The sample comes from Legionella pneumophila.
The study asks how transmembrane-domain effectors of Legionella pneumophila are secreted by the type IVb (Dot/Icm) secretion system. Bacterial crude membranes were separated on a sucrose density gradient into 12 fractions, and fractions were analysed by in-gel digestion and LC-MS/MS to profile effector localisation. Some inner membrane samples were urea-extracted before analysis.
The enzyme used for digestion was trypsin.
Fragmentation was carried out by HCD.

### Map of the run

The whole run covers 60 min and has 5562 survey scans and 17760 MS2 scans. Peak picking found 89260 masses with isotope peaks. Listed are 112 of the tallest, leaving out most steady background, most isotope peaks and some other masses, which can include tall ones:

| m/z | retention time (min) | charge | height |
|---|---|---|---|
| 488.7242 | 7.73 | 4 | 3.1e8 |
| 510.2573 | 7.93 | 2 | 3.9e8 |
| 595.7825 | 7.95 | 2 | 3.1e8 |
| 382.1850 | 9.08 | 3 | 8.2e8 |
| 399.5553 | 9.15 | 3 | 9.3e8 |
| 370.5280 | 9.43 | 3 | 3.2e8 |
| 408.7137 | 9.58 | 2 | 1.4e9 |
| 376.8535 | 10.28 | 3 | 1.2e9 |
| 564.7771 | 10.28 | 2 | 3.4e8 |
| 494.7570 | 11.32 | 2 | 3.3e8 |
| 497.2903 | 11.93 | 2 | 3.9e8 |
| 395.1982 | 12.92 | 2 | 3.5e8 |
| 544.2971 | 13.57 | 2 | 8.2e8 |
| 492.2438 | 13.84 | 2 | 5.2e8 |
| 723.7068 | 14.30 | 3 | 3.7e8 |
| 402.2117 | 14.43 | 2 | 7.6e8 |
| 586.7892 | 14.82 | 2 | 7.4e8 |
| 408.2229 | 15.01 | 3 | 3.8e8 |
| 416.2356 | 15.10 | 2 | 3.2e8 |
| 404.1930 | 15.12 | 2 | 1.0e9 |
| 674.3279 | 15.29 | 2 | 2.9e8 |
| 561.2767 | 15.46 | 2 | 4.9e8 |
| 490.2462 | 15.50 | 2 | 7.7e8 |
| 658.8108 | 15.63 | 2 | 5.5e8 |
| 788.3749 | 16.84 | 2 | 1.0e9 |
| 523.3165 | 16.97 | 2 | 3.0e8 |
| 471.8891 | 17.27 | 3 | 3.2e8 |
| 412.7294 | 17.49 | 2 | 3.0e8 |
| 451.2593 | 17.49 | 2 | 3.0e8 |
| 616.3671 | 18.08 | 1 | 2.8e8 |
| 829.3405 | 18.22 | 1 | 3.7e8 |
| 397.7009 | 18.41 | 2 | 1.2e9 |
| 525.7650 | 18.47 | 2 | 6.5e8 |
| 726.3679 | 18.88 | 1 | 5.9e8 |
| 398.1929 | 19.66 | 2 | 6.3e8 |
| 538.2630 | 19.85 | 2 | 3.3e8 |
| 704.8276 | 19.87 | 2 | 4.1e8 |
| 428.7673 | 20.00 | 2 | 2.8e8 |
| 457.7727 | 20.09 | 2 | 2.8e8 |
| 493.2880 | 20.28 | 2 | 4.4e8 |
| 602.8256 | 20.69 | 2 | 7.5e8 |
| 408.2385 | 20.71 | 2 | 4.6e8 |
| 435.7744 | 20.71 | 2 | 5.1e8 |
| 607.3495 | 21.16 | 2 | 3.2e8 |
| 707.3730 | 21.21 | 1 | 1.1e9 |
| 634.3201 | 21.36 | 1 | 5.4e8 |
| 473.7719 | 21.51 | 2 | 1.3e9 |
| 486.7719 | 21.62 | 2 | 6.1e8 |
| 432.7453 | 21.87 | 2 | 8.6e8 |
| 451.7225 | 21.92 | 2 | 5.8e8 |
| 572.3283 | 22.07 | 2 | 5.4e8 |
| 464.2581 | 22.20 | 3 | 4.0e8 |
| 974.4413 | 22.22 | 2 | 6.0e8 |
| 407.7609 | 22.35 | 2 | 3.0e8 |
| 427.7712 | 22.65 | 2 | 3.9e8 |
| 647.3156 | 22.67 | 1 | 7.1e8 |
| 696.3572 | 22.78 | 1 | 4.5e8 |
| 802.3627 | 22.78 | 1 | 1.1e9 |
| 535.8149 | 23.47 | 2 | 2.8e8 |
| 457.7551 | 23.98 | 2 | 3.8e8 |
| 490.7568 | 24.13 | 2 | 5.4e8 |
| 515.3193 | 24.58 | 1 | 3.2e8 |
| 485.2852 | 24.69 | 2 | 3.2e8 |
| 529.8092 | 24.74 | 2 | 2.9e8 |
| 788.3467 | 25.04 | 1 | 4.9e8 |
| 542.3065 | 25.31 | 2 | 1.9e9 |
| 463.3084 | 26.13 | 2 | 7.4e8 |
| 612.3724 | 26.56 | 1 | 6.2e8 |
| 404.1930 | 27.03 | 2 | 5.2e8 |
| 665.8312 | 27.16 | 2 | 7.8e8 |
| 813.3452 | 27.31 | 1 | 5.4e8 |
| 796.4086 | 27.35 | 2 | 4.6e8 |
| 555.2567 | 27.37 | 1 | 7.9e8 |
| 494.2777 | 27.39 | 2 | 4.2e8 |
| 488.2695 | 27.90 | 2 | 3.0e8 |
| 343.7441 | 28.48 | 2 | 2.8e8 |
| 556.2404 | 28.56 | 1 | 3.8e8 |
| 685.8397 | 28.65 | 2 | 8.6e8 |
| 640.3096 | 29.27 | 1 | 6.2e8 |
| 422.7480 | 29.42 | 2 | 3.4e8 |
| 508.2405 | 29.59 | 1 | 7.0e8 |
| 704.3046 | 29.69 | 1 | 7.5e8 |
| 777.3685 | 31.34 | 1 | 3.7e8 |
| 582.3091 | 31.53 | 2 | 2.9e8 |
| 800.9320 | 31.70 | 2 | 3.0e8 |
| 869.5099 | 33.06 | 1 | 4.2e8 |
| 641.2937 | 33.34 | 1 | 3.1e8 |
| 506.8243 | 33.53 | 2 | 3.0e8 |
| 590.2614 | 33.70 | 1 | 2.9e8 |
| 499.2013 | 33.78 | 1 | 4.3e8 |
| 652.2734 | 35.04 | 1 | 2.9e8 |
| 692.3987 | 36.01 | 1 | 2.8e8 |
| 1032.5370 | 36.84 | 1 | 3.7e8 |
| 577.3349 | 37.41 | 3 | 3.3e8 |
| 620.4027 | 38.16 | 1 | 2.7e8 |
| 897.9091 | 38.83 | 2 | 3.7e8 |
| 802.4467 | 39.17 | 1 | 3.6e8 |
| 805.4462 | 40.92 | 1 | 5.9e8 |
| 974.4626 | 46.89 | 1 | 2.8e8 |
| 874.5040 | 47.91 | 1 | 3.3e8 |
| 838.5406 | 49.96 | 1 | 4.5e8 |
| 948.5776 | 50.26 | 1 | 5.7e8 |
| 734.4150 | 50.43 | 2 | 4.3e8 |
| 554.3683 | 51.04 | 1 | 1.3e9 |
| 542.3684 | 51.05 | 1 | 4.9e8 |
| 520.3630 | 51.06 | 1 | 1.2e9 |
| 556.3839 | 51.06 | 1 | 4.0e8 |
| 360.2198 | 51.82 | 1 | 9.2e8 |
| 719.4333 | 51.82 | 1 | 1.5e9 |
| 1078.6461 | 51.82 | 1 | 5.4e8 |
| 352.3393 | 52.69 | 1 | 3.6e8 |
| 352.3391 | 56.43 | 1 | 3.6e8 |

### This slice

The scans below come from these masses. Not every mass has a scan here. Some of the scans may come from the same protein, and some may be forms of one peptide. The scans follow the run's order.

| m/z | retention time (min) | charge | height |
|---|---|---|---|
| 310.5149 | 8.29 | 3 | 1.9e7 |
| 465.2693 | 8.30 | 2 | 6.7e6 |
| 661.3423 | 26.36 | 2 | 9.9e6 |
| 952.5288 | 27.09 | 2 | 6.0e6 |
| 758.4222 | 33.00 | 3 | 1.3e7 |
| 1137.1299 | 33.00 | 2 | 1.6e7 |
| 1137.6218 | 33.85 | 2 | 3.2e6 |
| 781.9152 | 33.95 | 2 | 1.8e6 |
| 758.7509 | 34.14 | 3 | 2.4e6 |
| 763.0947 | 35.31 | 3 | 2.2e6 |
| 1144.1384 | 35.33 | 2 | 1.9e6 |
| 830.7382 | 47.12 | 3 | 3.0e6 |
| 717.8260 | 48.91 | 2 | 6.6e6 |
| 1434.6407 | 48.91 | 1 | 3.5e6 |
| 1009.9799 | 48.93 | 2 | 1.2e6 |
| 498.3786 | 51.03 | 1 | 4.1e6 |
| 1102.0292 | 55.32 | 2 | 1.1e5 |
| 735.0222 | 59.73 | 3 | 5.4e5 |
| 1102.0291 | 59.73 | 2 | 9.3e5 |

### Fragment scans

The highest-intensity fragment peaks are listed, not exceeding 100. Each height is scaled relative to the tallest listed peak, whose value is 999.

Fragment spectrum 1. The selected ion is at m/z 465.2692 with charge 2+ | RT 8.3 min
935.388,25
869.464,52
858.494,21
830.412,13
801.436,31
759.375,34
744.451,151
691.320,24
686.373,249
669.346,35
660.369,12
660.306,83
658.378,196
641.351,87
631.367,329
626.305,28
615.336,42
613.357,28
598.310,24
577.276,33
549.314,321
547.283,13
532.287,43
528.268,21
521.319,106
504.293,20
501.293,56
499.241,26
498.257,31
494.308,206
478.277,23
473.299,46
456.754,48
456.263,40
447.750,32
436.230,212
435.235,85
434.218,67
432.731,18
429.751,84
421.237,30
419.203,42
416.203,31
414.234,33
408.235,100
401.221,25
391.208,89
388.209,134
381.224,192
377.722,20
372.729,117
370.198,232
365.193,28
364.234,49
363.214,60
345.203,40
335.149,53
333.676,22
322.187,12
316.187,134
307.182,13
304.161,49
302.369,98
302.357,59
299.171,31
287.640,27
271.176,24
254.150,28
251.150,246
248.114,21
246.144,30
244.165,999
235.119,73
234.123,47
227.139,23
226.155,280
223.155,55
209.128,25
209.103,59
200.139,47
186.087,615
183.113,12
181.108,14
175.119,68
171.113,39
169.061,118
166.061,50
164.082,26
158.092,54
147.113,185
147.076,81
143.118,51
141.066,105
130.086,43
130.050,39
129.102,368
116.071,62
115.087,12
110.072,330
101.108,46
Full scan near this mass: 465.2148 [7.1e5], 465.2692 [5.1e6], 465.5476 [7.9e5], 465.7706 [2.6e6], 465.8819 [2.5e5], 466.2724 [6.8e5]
Peaks accounted for: {"101.11": "imm. K", "110.07": "imm. H", "129.10": "y1-H2O+", "130.09": "y1-NH3+", "147.11": "y1+", "158.09": "a2+", "169.06": "b2-NH3+", "186.09": "b2+", "223.16": "int. LH-CO", "226.16": "y2-H2O+", "227.14": "y2-NH3+", "235.12": "int. HP", "244.17": "y2+", "251.15": "int. LH", "271.18": "a3+", "299.17": "b3+", "316.19": "y5++", "363.21": "y3-H2O+", "364.23": "int. LHL", "365.19": "int. NLH", "372.73": "y6++", "381.22": "y3+", "388.21": "int. HLH", "408.24": "a4+", "419.20": "b4-NH3+", "421.24": "y7-NH3++", "429.75": "y7++", "436.23": "b4+", "456.26": "precursor-H2O++", "456.75": "precursor-NH3++", "478.28": "int. NLHL", "494.31": "y4+", "501.29": "int. LHLH", "521.32": "a5+", "532.29": "b5-NH3+", "549.31": "b5+", "631.37": "y5+", "658.38": "a6+", "669.35": "b6-NH3+", "686.37": "b6+", "744.45": "y6+", "858.49": "y7+"}
Likeliest peptide: ANLHLHPK
Certainty: firm

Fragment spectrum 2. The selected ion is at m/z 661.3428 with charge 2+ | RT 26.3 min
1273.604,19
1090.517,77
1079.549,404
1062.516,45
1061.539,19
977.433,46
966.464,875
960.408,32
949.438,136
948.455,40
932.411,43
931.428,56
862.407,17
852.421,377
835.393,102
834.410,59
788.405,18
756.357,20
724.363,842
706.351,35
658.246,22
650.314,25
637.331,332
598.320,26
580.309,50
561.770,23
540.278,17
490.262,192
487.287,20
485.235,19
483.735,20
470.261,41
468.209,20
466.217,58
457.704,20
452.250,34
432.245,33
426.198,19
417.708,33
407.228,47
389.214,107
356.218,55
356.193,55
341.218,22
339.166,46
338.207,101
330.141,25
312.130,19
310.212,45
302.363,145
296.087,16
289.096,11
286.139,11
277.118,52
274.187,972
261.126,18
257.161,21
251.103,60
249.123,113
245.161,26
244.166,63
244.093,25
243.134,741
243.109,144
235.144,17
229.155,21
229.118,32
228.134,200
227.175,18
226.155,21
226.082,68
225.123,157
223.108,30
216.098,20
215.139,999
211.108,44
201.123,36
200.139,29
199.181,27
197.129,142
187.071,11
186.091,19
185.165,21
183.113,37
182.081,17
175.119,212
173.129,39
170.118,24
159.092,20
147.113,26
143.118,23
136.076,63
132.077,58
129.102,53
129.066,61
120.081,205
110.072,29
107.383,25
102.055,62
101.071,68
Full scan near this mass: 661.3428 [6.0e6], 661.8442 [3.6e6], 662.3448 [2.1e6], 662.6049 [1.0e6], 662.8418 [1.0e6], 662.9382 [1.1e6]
Peaks accounted for: {"101.07": "imm. Q", "102.06": "a1+", "120.08": "imm. F", "175.12": "y1+", "199.18": "int. II-CO", "200.14": "int. IN-CO", "215.14": "a2+", "216.10": "int. QS", "225.12": "b2-H2O+", "227.18": "int. II", "228.13": "int. IN", "243.11": "int. NQ", "243.13": "b2+", "249.12": "int. FT", "257.16": "y2-NH3+", "274.19": "y2+", "312.13": "int. NQS-H2O", "330.14": "int. NQS", "338.21": "b3-H2O+", "341.22": "int. IIN", "356.19": "int. INQ", "356.22": "b3+", "389.21": "y3+", "417.71": "y7-H2O++", "452.25": "b4-H2O+", "470.26": "b4+", "483.74": "y8++", "490.26": "y4+", "540.28": "y9++", "580.31": "b5-H2O+", "598.32": "b5+", "637.33": "y5+", "706.35": "y6-H2O+", "724.36": "y6+", "834.41": "y7-H2O+", "835.39": "y7-NH3+", "852.42": "y7+", "948.46": "y8-H2O+", "949.44": "y8-NH3+", "966.46": "y8+", "1061.54": "y9-H2O+", "1062.52": "y9-NH3+", "1079.55": "y9+"}
Likeliest peptide: EIINQSFTDVR
Certainty: firm

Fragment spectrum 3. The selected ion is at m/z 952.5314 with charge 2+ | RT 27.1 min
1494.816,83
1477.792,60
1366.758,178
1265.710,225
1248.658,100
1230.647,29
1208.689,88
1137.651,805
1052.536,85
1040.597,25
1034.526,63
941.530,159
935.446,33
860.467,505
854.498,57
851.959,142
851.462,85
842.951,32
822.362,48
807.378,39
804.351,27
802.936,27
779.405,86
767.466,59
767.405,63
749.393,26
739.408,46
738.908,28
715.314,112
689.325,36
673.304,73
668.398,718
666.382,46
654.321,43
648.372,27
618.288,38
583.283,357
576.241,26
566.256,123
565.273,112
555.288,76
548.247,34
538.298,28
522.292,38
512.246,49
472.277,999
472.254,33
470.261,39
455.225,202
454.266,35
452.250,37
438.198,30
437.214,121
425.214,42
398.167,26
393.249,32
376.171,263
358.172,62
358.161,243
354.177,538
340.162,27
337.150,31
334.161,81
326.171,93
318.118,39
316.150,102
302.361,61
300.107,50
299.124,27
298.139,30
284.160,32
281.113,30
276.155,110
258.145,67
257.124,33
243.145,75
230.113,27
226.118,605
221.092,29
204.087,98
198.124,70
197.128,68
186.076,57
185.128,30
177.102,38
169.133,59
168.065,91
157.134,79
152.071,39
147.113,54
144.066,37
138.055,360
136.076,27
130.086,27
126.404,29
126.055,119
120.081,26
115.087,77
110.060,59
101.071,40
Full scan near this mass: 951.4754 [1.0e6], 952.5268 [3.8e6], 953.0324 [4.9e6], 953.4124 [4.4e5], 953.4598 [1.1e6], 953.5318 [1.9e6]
Peaks accounted for: {"101.07": "imm. Q", "130.09": "y1-NH3+", "147.11": "y1+", "157.13": "a2+", "169.13": "int. PV-CO", "185.13": "b2+", "197.13": "int. PV", "198.12": "int. PQ-CO", "226.12": "int. PQ", "230.11": "int. QT", "257.12": "int. QQ", "258.15": "y2-H2O+", "276.16": "y2+", "284.16": "int. PVS", "326.17": "int. PVE", "340.16": "int. QQT-H2O", "354.18": "int. PQQ", "358.17": "int. QQT", "393.25": "int. VPVP", "454.27": "y4-H2O+", "455.23": "int. PQQT", "470.26": "int. PVSSV", "472.28": "y4+", "512.25": "int. PQQTG", "522.29": "int. PVPVE", "538.30": "b5+", "583.28": "int. PQQTGA", "668.40": "y6+", "738.91": "y15-H2O++", "739.41": "a8+", "749.39": "b8-H2O+", "767.41": "b8+", "767.47": "y7+", "802.94": "y16-H2O++", "851.46": "y17-H2O++", "851.96": "y17-NH3++", "854.50": "y8+", "860.47": "y17++", "941.53": "y9+", "1040.60": "y10+", "1137.65": "y11+", "1208.69": "y12+", "1265.71": "y13+", "1366.76": "y14+", "1477.79": "y15-NH3+", "1494.82": "y15+"}
Likeliest peptide: AIPQQTGAPVSSVPVPVEK
Certainty: firm

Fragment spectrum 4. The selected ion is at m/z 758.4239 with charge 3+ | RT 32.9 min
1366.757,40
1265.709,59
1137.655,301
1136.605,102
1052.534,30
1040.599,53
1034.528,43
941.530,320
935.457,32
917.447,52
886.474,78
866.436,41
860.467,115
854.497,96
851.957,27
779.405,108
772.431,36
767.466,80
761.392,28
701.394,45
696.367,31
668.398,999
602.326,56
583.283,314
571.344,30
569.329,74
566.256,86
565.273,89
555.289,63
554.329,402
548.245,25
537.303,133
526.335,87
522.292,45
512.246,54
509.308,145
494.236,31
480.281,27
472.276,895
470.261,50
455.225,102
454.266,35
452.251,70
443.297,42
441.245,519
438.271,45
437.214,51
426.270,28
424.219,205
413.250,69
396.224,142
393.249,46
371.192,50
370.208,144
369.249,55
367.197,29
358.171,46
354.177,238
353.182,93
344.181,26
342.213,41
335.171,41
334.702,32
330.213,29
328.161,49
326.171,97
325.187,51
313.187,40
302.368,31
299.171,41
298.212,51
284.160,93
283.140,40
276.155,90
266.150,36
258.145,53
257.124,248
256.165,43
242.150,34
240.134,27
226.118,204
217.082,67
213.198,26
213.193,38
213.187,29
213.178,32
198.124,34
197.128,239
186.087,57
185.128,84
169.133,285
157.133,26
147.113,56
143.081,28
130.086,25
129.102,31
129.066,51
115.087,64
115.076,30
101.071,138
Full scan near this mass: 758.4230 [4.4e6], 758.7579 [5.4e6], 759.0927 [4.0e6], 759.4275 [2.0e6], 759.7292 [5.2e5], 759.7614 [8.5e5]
Compared with scan 3, the neutral mass is about 369.20 Da heavier. Recurring here: scan 3's y7+, y8+, y9+, y10+, y11+, y13+, y14+ and y17++. Moved by the same mass: that scan's b2+ to 554.33 (b6+ here), b8+ to 1136.61 (b12+ here).
Peaks accounted for: {"101.07": "a2+", "129.07": "b2+", "129.10": "y1-H2O+", "130.09": "y1-NH3+", "147.11": "y1+", "157.13": "int. LA-CO", "169.13": "int. PV-CO", "185.13": "int. LA", "186.09": "int. GQ", "197.13": "int. PV", "198.12": "int. PQ-CO", "226.12": "int. PQ", "242.15": "int. QL", "257.12": "b3+", "258.15": "y2-H2O+", "266.15": "int. PVS-H2O", "276.16": "y2+", "284.16": "int. PVS", "298.21": "int. LAI", "299.17": "int. GQL", "313.19": "int. QLA", "325.19": "int. GAPV", "326.17": "int. PVE", "334.70": "y6++", "342.21": "a4+", "353.18": "b4-NH3+", "354.18": "int. PQQ", "358.17": "int. QQT", "370.21": "b4+", "371.19": "int. PVSS", "393.25": "int. VPVP", "413.25": "a5+", "424.22": "b5-NH3+", "426.27": "int. QLAI", "441.25": "b5+", "454.27": "y4-H2O+", "455.23": "int. PQQT", "470.26": "int. PVSSV", "472.28": "y4+", "512.25": "int. PQQTG", "522.29": "int. PVPVE", "526.34": "a6+", "537.30": "b6-NH3+", "554.33": "b6+", "569.33": "y11++", "571.34": "y5+", "583.28": "int. PQQTGA", "668.40": "y6+", "767.47": "y7+", "851.96": "y17-NH3++", "854.50": "y8+", "860.47": "y17++", "941.53": "y9+", "1040.60": "y10+", "1136.61": "b12+", "1137.66": "y11+", "1265.71": "y13+", "1366.76": "y14+"}
Likeliest peptide: AGQLAIPQQTGAPVSSVPVPVEK
Certainty: firm

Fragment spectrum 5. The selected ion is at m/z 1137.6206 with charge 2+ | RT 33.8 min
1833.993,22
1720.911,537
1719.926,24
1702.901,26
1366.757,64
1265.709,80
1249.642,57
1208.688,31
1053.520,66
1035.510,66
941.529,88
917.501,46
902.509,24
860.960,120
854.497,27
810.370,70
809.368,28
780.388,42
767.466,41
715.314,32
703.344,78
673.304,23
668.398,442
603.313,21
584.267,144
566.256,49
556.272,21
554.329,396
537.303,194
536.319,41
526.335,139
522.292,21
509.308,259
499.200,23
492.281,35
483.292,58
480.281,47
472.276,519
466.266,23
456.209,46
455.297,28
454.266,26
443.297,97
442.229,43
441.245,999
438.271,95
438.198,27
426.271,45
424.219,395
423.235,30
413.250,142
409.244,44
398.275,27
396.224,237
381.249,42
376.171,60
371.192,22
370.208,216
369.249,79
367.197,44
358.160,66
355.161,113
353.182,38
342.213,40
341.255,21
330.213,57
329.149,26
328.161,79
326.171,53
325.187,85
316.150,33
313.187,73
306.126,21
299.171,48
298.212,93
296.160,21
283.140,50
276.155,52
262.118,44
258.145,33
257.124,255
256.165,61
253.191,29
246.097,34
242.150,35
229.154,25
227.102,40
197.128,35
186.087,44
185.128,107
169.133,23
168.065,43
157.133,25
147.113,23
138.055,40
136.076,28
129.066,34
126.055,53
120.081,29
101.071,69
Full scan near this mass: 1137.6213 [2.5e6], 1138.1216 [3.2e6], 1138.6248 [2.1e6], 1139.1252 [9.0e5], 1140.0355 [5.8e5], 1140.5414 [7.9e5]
Compared with scan 4, this peptide measures about 0.98 Da heavier. Shared peaks include scan 4's y2+, y4+, y6+, y7+, y8+, y9+, y13+ and y14+. Moved by the same mass, divided by the ion's charge: scan 4's y17++ to 860.96.
Peaks accounted for: {"101.07": "a2+", "129.07": "b2+", "147.11": "y1+", "157.13": "int. LA-CO", "169.13": "int. PV-CO", "185.13": "int. LA", "186.09": "int. GQ", "197.13": "int. PV", "242.15": "int. QL", "257.12": "b3+", "258.15": "y2-H2O+", "276.16": "y2+", "298.21": "int. LAI", "299.17": "int. GQL", "313.19": "int. QLA", "325.19": "int. GAPV", "326.17": "int. PVE", "342.21": "a4+", "353.18": "b4-NH3+", "355.16": "int. PQQ[+0.9840]", "370.21": "b4+", "371.19": "int. PVSS", "413.25": "a5+", "423.24": "b5-H2O+", "424.22": "b5-NH3+", "426.27": "int. QLAI", "441.25": "b5+", "454.27": "y4-H2O+", "456.21": "int. PQQ[+0.9840]T", "472.28": "y4+", "522.29": "int. PVPVE", "526.34": "a6+", "536.32": "b6-H2O+", "537.30": "b6-NH3+", "554.33": "b6+", "584.27": "int. PQQ[+0.9840]TGA", "668.40": "y6+", "767.47": "y7+", "854.50": "y8+", "860.96": "y17++", "917.50": "y18++", "941.53": "y9+", "1208.69": "y12+", "1265.71": "y13+", "1366.76": "y14+", "1702.90": "y17-H2O+", "1720.91": "y17+", "1833.99": "y18+"}
Likeliest peptide: AGQLAIPQQ[+0.9840]TGAPVSSVPVPVEK
Certainty: tentative
Other contenders: AGQLAIPQ[+0.9840]QTGAPVSSVPVPVEK, tentative
Positional isomers that this scan does not fully resolve.

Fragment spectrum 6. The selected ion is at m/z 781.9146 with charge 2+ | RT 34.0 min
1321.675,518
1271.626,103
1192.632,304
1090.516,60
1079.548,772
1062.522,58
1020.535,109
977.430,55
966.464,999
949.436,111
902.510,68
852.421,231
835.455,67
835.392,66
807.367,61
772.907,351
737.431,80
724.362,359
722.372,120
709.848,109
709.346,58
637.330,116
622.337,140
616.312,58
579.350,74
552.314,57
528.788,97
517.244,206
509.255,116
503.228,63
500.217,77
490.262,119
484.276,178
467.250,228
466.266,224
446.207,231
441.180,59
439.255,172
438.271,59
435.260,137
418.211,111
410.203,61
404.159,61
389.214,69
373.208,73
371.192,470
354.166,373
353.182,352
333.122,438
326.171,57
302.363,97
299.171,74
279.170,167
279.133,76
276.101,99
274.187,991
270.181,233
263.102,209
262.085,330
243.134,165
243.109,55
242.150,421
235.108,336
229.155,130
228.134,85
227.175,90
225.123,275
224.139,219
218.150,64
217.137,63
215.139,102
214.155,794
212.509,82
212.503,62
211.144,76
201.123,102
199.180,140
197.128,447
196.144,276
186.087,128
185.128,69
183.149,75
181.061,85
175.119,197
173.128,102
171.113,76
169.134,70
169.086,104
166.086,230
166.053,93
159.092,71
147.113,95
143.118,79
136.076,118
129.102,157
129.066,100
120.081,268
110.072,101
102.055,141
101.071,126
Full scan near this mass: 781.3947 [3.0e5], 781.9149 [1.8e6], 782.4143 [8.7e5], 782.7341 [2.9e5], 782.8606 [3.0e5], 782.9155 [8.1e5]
Against scan 2, the neutral mass is about 241.14 Da heavier. Shared peaks include that scan's y2+, y3+, y4+, y5+, y6+, y7+, y8+ and y9+. Shifted by that mass: scan 2's b2+ to 484.28 (b4+ here).
Peaks accounted for: {"101.07": "a1+", "102.06": "imm. E", "120.08": "imm. F", "175.12": "y1+", "199.18": "int. II-CO", "214.16": "a2+", "215.14": "int. IE-CO", "224.14": "b2-H2O+", "225.12": "b2-NH3+", "227.18": "int. II", "228.13": "int. IN", "235.11": "int. SF", "242.15": "b2+", "243.11": "int. NQ", "243.13": "int. IE", "274.19": "y2+", "353.18": "b3-H2O+", "354.17": "b3-NH3+", "371.19": "b3+", "389.21": "y3+", "466.27": "b4-H2O+", "467.25": "b4-NH3+", "484.28": "b4+", "490.26": "y4+", "579.35": "b5-H2O+", "637.33": "y5+", "724.36": "y6+", "772.91": "precursor-H2O++", "835.39": "y7-NH3+", "852.42": "y7+", "949.44": "y8-NH3+", "966.46": "y8+", "1062.52": "y9-NH3+", "1079.55": "y9+", "1192.63": "y10+", "1271.63": "b11-H2O+", "1321.68": "y11+"}
Likeliest peptide: QIEIINQSFTDVR
Certainty: firm

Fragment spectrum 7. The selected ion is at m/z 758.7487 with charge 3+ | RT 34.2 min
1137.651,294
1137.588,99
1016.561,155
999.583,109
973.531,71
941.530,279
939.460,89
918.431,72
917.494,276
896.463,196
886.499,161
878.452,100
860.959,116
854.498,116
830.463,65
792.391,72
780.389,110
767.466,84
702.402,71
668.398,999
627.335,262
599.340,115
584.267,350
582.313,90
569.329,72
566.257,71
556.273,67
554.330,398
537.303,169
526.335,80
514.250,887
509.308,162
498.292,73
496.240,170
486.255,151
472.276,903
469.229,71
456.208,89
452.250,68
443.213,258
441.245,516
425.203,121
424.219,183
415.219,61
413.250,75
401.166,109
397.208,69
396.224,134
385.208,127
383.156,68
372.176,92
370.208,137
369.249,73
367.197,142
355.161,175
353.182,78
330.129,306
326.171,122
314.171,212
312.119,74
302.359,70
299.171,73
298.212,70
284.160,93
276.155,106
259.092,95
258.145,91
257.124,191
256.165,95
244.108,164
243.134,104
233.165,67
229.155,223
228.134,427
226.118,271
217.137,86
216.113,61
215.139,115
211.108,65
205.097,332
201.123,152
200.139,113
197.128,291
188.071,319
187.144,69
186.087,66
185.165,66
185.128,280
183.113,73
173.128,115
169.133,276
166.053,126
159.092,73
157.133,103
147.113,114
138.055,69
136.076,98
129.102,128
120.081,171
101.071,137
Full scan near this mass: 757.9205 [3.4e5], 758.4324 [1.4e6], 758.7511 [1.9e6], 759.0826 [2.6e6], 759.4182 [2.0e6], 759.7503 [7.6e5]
Against scan 4, the neutral mass is about 0.97 Da heavier. Recurring here: that scan's y2+, y4+, y6+, y7+, y8+, y9+, y11+ and y11++. Moved by the same mass, divided by the ion's charge: that scan's b12+ to 1137.59, y17++ to 860.96.
Peaks accounted for: {"101.07": "a2+", "129.10": "y1-H2O+", "147.11": "y1+", "226.12": "int. GAP", "257.12": "b3+", "258.15": "y2-H2O+", "276.16": "y2+", "284.16": "int. PVS", "298.21": "int. LAI", "299.17": "int. GQL", "326.17": "int. PVE", "353.18": "b4-NH3+", "355.16": "int. PQQ[+0.9840]", "370.21": "b4+", "413.25": "a5+", "424.22": "b5-NH3+", "441.25": "b5+", "456.21": "int. PQQ[+0.9840]T", "472.28": "y4+", "526.34": "a6+", "537.30": "b6-NH3+", "554.33": "b6+", "569.33": "y11++", "584.27": "int. PQQ[+0.9840]TGA", "668.40": "y6+", "767.47": "y7+", "854.50": "y8+", "860.96": "y17++", "917.49": "y18++", "941.53": "y9+", "1137.59": "b12+", "1137.65": "y11+"}
Likeliest peptide: AGQLAIPQQ[+0.9840]TGAPVSSVPVPVEK
Certainty: tentative
Other contenders: AGQLAIPQ[+0.9840]QTGAPVSSVPVPVEK, tentative
Positional isomers that this scan does not fully resolve.

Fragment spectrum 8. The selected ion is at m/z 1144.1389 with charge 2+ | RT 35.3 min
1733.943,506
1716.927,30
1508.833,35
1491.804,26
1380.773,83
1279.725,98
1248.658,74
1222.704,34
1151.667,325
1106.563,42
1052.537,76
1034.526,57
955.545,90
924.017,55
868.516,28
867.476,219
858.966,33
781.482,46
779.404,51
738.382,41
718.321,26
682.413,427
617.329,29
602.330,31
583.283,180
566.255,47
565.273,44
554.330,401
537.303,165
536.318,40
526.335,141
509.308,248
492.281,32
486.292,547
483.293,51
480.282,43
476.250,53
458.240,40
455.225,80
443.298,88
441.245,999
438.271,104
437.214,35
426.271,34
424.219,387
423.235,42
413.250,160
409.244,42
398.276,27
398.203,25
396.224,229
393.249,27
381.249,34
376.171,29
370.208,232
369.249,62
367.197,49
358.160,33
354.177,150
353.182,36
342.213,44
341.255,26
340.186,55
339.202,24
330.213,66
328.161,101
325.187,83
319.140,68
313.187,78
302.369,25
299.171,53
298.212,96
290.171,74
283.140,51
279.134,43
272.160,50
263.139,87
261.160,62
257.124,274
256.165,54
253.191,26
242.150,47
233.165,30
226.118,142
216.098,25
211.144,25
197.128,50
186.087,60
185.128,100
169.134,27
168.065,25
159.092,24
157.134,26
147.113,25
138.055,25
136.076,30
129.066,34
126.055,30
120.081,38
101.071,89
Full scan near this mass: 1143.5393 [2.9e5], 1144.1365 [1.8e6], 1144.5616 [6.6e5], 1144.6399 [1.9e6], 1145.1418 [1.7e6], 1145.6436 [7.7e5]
Against scan 4, this peptide measures about 14.01 Da heavier. Shared peaks include that scan's b2+, b3+, b4+, b5+, b6+ and y1+. Moved by the same mass: that scan's y2+ to 290.17, y4+ to 486.29, y6+ to 682.41, y7+ to 781.48, y8+ to 868.52.
Peaks accounted for: {"101.07": "a2+", "129.07": "b2+", "147.11": "y1+", "157.13": "int. LA-CO", "169.13": "int. PV-CO", "185.13": "int. LA", "186.09": "int. GQ", "197.13": "int. PV", "211.14": "int. IP", "226.12": "int. PQ", "242.15": "int. QL", "257.12": "b3+", "272.16": "y2-H2O+", "290.17": "y2+", "298.21": "int. LAI", "299.17": "int. GQL", "313.19": "int. QLA", "325.19": "int. GAPV", "339.20": "int. IPQ", "340.19": "int. PVE[+14.0157]", "342.21": "a4+", "353.18": "b4-NH3+", "354.18": "int. PQQ", "370.21": "b4+", "393.25": "int. VPVP", "413.25": "a5+", "423.24": "b5-H2O+", "424.22": "b5-NH3+", "426.27": "int. QLAI", "441.25": "b5+", "455.23": "int. PQQT", "486.29": "y4+", "526.34": "a6+", "536.32": "b6-H2O+", "537.30": "b6-NH3+", "554.33": "b6+", "583.28": "int. PQQTGA", "682.41": "y6+", "781.48": "y7+", "858.97": "y17-NH3++", "867.48": "y17++", "868.52": "y8+", "924.02": "y18++", "955.55": "y9+", "1151.67": "y11+", "1222.70": "y12+", "1279.73": "y13+", "1380.77": "y14+", "1491.80": "y15-NH3+", "1508.83": "y15+", "1716.93": "y17-NH3+", "1733.94": "y17+"}
Likeliest peptide: AGQLAIPQQTGAPVSSVPVPVE[+14.0157]K
Certainty: good

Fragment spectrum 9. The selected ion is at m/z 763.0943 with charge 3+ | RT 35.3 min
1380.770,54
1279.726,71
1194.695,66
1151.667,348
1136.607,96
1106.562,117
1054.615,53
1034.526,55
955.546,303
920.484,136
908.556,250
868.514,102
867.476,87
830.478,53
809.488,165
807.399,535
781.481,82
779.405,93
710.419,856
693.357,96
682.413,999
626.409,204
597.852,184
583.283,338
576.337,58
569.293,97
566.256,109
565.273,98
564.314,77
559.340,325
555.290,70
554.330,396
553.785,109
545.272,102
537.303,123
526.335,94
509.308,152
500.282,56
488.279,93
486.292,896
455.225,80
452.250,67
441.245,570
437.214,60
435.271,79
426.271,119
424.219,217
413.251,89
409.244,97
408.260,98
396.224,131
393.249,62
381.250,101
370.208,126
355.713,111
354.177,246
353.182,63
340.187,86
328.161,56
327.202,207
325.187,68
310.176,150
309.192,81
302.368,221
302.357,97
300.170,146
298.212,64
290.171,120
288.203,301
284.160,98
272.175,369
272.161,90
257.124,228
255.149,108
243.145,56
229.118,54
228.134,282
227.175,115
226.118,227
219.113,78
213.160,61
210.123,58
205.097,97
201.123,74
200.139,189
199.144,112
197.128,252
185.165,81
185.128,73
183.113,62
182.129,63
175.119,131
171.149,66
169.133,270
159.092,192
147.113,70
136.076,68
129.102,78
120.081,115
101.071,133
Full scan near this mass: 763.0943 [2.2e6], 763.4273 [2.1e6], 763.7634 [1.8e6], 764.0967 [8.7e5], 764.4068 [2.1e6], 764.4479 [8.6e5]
Same neutral mass as scan 8, in a different charge state and at about the same time. The peaks in common include that scan's y6+, y7+, y8+, y9+, y11+, y13+, y14+ and y17++.
Peaks accounted for: {"101.07": "a2+", "129.10": "y1-H2O+", "147.11": "y1+", "226.12": "int. GAP", "257.12": "b3+", "272.16": "y2-H2O+", "284.16": "int. PVS", "290.17": "y2+", "298.21": "int. LAI", "325.19": "int. GAPV", "340.19": "int. PVE[+14.0157]", "353.18": "b4-NH3+", "354.18": "int. PQQ", "370.21": "b4+", "393.25": "int. VPVP", "413.25": "a5+", "424.22": "b5-NH3+", "426.27": "int. QLAI", "441.25": "b5+", "455.23": "int. PQQT", "486.29": "y4+", "526.34": "a6+", "537.30": "b6-NH3+", "554.33": "b6+", "576.34": "y11++", "583.28": "int. PQQTGA", "682.41": "y6+", "781.48": "y7+", "867.48": "y17++", "868.51": "y8+", "955.55": "y9+", "1054.62": "y10+", "1136.61": "b12+", "1151.67": "y11+", "1279.73": "y13+", "1380.77": "y14+"}
Likeliest peptide: AGQLAIPQQTGAPVSSVPVPVE[+14.0157]K
Certainty: good

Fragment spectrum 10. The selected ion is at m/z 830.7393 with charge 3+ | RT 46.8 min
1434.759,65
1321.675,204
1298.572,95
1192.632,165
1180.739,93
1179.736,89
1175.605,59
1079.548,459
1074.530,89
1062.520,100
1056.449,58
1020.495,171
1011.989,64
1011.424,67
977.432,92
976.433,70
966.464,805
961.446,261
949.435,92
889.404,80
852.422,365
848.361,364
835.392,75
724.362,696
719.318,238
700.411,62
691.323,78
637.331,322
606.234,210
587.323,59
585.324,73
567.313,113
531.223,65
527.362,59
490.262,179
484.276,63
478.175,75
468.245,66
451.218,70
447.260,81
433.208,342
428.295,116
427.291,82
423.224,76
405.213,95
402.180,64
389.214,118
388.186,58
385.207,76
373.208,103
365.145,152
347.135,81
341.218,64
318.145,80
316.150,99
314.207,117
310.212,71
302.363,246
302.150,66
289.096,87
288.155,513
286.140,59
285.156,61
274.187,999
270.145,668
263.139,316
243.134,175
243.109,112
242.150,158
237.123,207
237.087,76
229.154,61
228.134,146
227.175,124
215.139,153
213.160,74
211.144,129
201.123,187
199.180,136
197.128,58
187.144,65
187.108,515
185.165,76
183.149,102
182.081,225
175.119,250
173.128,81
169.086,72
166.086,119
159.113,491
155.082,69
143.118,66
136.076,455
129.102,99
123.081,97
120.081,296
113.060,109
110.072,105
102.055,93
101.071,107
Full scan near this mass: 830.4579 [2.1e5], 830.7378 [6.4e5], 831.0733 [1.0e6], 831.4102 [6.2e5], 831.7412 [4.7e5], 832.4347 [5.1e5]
Against scan 6, the neutral mass is about 927.38 Da heavier. The peaks in common include that scan's y4+, y5+, y6+, y7+, y8+, y9+, y10+ and y11+. Shifted by that mass: that scan's b3+ to 1298.57 (b11+ here).
Peaks accounted for: {"101.07": "imm. Q", "102.06": "imm. E", "120.08": "imm. F", "136.08": "imm. Y", "155.08": "int. PG", "159.11": "a2+", "173.13": "int. VT-CO", "175.12": "y1+", "187.11": "b2+", "199.18": "int. II-CO", "201.12": "int. VT", "215.14": "int. IE-CO", "227.18": "int. II", "228.13": "int. IN", "237.12": "y4-NH3++", "242.15": "int. QI", "243.11": "int. NQ", "243.13": "int. IE", "270.15": "b3-H2O+", "274.19": "y2+", "288.16": "b3+", "289.10": "int. C[+57.0215]Q", "316.15": "int. TDV", "318.15": "int. YPG", "341.22": "int. IIN", "389.21": "y3+", "402.18": "int. C[+57.0215]QI", "423.22": "a4+", "433.21": "b4-H2O+", "451.22": "b4+", "478.18": "int. PGYC[+57.0215]", "484.28": "int. QIEI", "490.26": "y4+", "531.22": "int. C[+57.0215]QIE", "606.23": "int. PGYC[+57.0215]Q", "637.33": "y5+", "719.32": "int. PGYC[+57.0215]QI", "724.36": "y6+", "835.39": "y7-NH3+", "852.42": "y7+", "949.44": "y8-NH3+", "966.46": "y8+", "1011.99": "y17-NH3++", "1020.50": "y17++", "1056.45": "b9+", "1062.52": "y9-NH3+", "1079.55": "y9+", "1175.61": "y10-NH3+", "1192.63": "y10+", "1298.57": "b11+", "1321.68": "y11+", "1434.76": "y12+"}
Likeliest peptide: SVTYPGYC[+57.0215]QIEIINQSFTDVR
Certainty: firm

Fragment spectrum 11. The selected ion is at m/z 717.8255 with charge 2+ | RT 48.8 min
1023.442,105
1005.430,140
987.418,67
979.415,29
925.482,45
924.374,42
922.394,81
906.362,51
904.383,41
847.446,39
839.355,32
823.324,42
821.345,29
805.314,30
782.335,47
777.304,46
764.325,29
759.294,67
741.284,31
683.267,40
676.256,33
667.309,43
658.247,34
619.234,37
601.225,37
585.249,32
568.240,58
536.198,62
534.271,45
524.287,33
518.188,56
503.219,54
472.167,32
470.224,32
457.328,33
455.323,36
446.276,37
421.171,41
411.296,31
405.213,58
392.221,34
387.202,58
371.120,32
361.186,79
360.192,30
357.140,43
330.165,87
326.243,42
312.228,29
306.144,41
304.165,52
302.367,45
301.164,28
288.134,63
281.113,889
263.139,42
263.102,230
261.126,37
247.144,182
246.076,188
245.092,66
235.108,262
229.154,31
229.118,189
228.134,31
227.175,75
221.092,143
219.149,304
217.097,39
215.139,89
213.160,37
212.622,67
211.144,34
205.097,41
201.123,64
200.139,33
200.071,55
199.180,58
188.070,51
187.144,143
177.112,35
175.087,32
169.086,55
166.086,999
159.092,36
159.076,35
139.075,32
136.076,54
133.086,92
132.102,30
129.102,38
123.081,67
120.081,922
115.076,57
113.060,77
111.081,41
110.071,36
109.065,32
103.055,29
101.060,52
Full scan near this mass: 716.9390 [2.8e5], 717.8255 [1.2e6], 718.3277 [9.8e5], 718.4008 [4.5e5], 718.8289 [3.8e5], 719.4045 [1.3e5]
Peaks accounted for: {"120.08": "imm. F", "159.08": "int. GT", "166.09": "y1+", "187.14": "int. TI-CO", "201.12": "int. ID-CO", "205.10": "int. FG", "215.14": "int. TI", "219.15": "a2+", "229.12": "int. ID", "247.14": "b2+", "263.10": "y2-H2O+", "281.11": "y2+", "288.13": "int. FGT-H2O", "304.17": "b3+", "306.14": "int. FGT", "330.17": "int. TID", "387.20": "b4-H2O+", "405.21": "b4+", "421.17": "int. GTFD", "534.27": "b5-H2O+", "667.31": "b6+", "764.33": "b7-H2O+", "782.34": "b7+", "821.35": "b8-H2O+", "839.36": "b8+", "922.39": "b9-H2O+", "1023.44": "b10-H2O+"}
Likeliest peptide: VFGTFDDGTTIDF
Certainty: firm

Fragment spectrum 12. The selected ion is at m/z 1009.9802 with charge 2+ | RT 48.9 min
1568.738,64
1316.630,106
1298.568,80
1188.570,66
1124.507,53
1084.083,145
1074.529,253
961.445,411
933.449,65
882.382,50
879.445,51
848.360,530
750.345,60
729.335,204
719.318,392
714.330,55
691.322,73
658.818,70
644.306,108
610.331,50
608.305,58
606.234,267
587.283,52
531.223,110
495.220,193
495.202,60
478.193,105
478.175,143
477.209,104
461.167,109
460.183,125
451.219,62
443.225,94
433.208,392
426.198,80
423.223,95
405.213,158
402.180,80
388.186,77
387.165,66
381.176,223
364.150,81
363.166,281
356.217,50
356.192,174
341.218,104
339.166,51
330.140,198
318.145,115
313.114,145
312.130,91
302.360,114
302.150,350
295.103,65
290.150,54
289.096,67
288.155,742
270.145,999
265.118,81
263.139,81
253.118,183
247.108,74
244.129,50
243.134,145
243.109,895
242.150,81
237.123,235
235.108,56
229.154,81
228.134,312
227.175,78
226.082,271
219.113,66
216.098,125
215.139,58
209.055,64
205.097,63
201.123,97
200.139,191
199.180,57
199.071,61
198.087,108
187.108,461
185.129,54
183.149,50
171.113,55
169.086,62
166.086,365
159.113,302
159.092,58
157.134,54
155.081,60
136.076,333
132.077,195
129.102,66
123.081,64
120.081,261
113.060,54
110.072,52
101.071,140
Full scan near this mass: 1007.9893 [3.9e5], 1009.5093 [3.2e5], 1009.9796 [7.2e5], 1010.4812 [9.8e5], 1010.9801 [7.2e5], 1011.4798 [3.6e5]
Against scan 10, this peptide measures about 471.25 Da lighter. The peaks in common include scan 10's b2+, b3+, b4+ and b11+. Shifted by that mass: that scan's y5+ to 166.09 (y1+ here), y6+ to 253.12 (y2+ here), y7+ to 381.18 (y3+ here), y8+ to 495.22 (y4+ here), y9+ to 608.31 (y5+ here).
Peaks accounted for: {"101.07": "imm. Q", "120.08": "imm. F", "136.08": "imm. Y", "159.11": "a2+", "166.09": "y1+", "187.11": "b2+", "235.11": "y2-H2O+", "253.12": "y2+", "270.15": "b3-H2O+", "288.16": "b3+", "312.13": "int. NQS-H2O", "318.15": "int. YPG", "330.14": "int. NQS", "341.22": "int. IIN", "356.19": "int. INQ", "356.22": "int. IEI", "363.17": "y3-H2O+", "364.15": "y3-NH3+", "381.18": "y3+", "402.18": "int. C[+57.0215]QI", "423.22": "a4+", "433.21": "b4-H2O+", "443.23": "int. INQS", "451.22": "b4+", "477.21": "y4-H2O+", "478.18": "int. PGYC[+57.0215]", "478.19": "y4-NH3+", "495.22": "y4+", "531.22": "int. C[+57.0215]QIE", "587.28": "b6-H2O+", "606.23": "int. PGYC[+57.0215]Q", "608.31": "y5+", "719.32": "int. PGYC[+57.0215]QI", "750.35": "b7-H2O+", "1298.57": "b11+", "1568.74": "y13+"}
Likeliest peptide: SVTYPGYC[+57.0215]QIEIINQSF
Certainty: firm

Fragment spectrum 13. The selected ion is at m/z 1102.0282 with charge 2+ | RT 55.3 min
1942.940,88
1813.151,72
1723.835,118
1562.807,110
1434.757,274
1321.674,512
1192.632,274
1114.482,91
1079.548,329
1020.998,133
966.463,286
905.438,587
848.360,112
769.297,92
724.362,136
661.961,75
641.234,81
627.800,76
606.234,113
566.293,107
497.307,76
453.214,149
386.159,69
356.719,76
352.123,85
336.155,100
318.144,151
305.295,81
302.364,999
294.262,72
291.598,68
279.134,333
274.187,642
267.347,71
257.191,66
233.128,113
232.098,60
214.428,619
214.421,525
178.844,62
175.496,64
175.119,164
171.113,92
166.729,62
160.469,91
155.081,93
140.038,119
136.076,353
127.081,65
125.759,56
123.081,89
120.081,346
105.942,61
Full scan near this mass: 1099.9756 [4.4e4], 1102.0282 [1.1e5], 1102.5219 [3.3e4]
Relative to scan 10, the neutral mass is about 287.15 Da lighter. Recurring here: that scan's y1+, y2+, y6+, y8+, y9+, y10+, y11+ and y12+. Shifted by that mass: that scan's b9+ to 769.30 (b6+ here).
Peaks accounted for: {"120.08": "imm. F", "136.08": "imm. Y", "155.08": "int. PG", "175.12": "y1+", "233.13": "a2+", "274.19": "y2+", "318.14": "b3+", "336.16": "int. SFT", "606.23": "int. PGYC[+57.0215]Q", "641.23": "b5+", "724.36": "y6+", "769.30": "b6+", "966.46": "y8+", "1079.55": "y9+", "1192.63": "y10+", "1321.67": "y11+", "1434.76": "y12+", "1562.81": "y13+", "1942.94": "y16+"}
Likeliest peptide: YPGYC[+57.0215]QIEIINQSFTDVR
Certainty: firm

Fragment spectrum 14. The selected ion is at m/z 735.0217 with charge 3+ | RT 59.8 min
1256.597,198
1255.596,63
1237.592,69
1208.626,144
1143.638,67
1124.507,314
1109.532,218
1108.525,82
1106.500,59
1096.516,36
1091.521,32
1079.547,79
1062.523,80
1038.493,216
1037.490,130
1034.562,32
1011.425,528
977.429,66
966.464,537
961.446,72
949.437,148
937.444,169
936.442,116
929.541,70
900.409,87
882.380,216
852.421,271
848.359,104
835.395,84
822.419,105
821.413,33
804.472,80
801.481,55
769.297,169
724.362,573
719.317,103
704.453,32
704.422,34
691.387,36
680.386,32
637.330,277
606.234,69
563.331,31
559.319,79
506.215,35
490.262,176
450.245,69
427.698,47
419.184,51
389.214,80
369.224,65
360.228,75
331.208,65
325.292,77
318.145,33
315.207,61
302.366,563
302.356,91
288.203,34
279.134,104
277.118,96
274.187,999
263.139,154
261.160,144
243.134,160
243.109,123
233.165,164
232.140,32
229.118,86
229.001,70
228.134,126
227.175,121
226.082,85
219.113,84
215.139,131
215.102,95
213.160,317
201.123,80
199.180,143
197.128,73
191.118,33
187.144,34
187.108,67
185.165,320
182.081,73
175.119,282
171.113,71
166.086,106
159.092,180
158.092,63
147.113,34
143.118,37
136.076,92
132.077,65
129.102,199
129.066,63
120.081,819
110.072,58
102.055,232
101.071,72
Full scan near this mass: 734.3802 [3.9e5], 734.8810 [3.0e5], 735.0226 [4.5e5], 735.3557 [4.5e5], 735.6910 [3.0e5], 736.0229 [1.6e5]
The same neutral mass as scan 13, at another charge, but 4 min later. Shared peaks include that scan's b3+, b6+, y1+, y2+, y6+, y8+ and y9+.
Peaks accounted for: {"101.07": "imm. Q", "102.06": "imm. E", "120.08": "imm. F", "136.08": "imm. Y", "158.09": "y1-NH3+", "175.12": "y1+", "187.11": "int. DV-CO", "199.18": "int. II-CO", "215.10": "int. DV", "215.14": "int. IE-CO", "227.18": "int. II", "228.13": "int. IN", "243.11": "int. NQ", "243.13": "int. IE", "274.19": "y2+", "318.15": "b3+", "389.21": "y3+", "490.26": "y4+", "606.23": "int. PGYC[+57.0215]Q", "637.33": "y5+", "719.32": "int. PGYC[+57.0215]QI", "724.36": "y6+", "769.30": "b6+", "835.40": "y7-NH3+", "852.42": "y7+", "882.38": "b7+", "949.44": "y8-NH3+", "966.46": "y8+", "1011.43": "b8+", "1062.52": "y9-NH3+", "1079.55": "y9+", "1096.52": "a9+", "1106.50": "b9-H2O+", "1124.51": "b9+", "1237.59": "b10+"}
Likeliest peptide: YPGYC[+57.0215]QIEIINQSFTDVR
Certainty: firm

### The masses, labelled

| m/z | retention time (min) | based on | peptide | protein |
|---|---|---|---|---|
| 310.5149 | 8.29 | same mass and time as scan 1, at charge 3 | ANLHLHPK | VirK protein (A0A0C9PG21) |
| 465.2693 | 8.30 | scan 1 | ANLHLHPK | VirK protein (A0A0C9PG21) |
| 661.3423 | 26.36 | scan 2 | EIINQSFTDVR | VirK protein (A0A0C9PG21) |
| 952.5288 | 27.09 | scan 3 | AIPQQTGAPVSSVPVPVEK | secG |
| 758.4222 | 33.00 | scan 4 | AGQLAIPQQTGAPVSSVPVPVEK | secG |
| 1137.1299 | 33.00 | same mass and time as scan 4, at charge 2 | AGQLAIPQQTGAPVSSVPVPVEK | secG |
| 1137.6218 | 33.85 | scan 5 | AGQLAIPQQ[+0.9840]TGAPVSSVPVPVEK (site uncertain) | secG |
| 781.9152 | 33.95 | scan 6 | QIEIINQSFTDVR | VirK protein (A0A0C9PG21) |
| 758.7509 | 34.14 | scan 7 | AGQLAIPQQ[+0.9840]TGAPVSSVPVPVEK (site uncertain) | secG |
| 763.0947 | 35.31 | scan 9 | AGQLAIPQQTGAPVSSVPVPVE[+14.0157]K | secG |
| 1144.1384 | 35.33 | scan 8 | AGQLAIPQQTGAPVSSVPVPVE[+14.0157]K | secG |
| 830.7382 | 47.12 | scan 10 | SVTYPGYC[+57.0215]QIEIINQSFTDVR | VirK protein (A0A0C9PG21) |
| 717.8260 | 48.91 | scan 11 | VFGTFDDGTTIDF | VirK protein (A0A0C9PG21) |
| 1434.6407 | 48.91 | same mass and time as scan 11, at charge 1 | VFGTFDDGTTIDF | VirK protein (A0A0C9PG21) |
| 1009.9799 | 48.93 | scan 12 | SVTYPGYC[+57.0215]QIEIINQSF | VirK protein (A0A0C9PG21) |
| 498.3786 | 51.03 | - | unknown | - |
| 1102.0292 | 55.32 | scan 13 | YPGYC[+57.0215]QIEIINQSFTDVR | VirK protein (A0A0C9PG21) |
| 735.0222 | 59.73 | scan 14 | YPGYC[+57.0215]QIEIINQSFTDVR | VirK protein (A0A0C9PG21) |
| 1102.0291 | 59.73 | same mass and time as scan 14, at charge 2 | YPGYC[+57.0215]QIEIINQSFTDVR | VirK protein (A0A0C9PG21) |

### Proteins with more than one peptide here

- Scans 1, 2, 6, 10, 11, 12, 13 and 14: 7 peptides of VirK protein (C3928_04335, A0A0C9PG21). These scans cover residues 21-28 and 40-73 of its 134 residues.
- Scans 3, 4, 5, 7, 8 and 9: 2 peptides of Protein-export membrane protein SecG (secG, A0A1S0VIN1). These scans cover residues 81-103 of its 107 residues.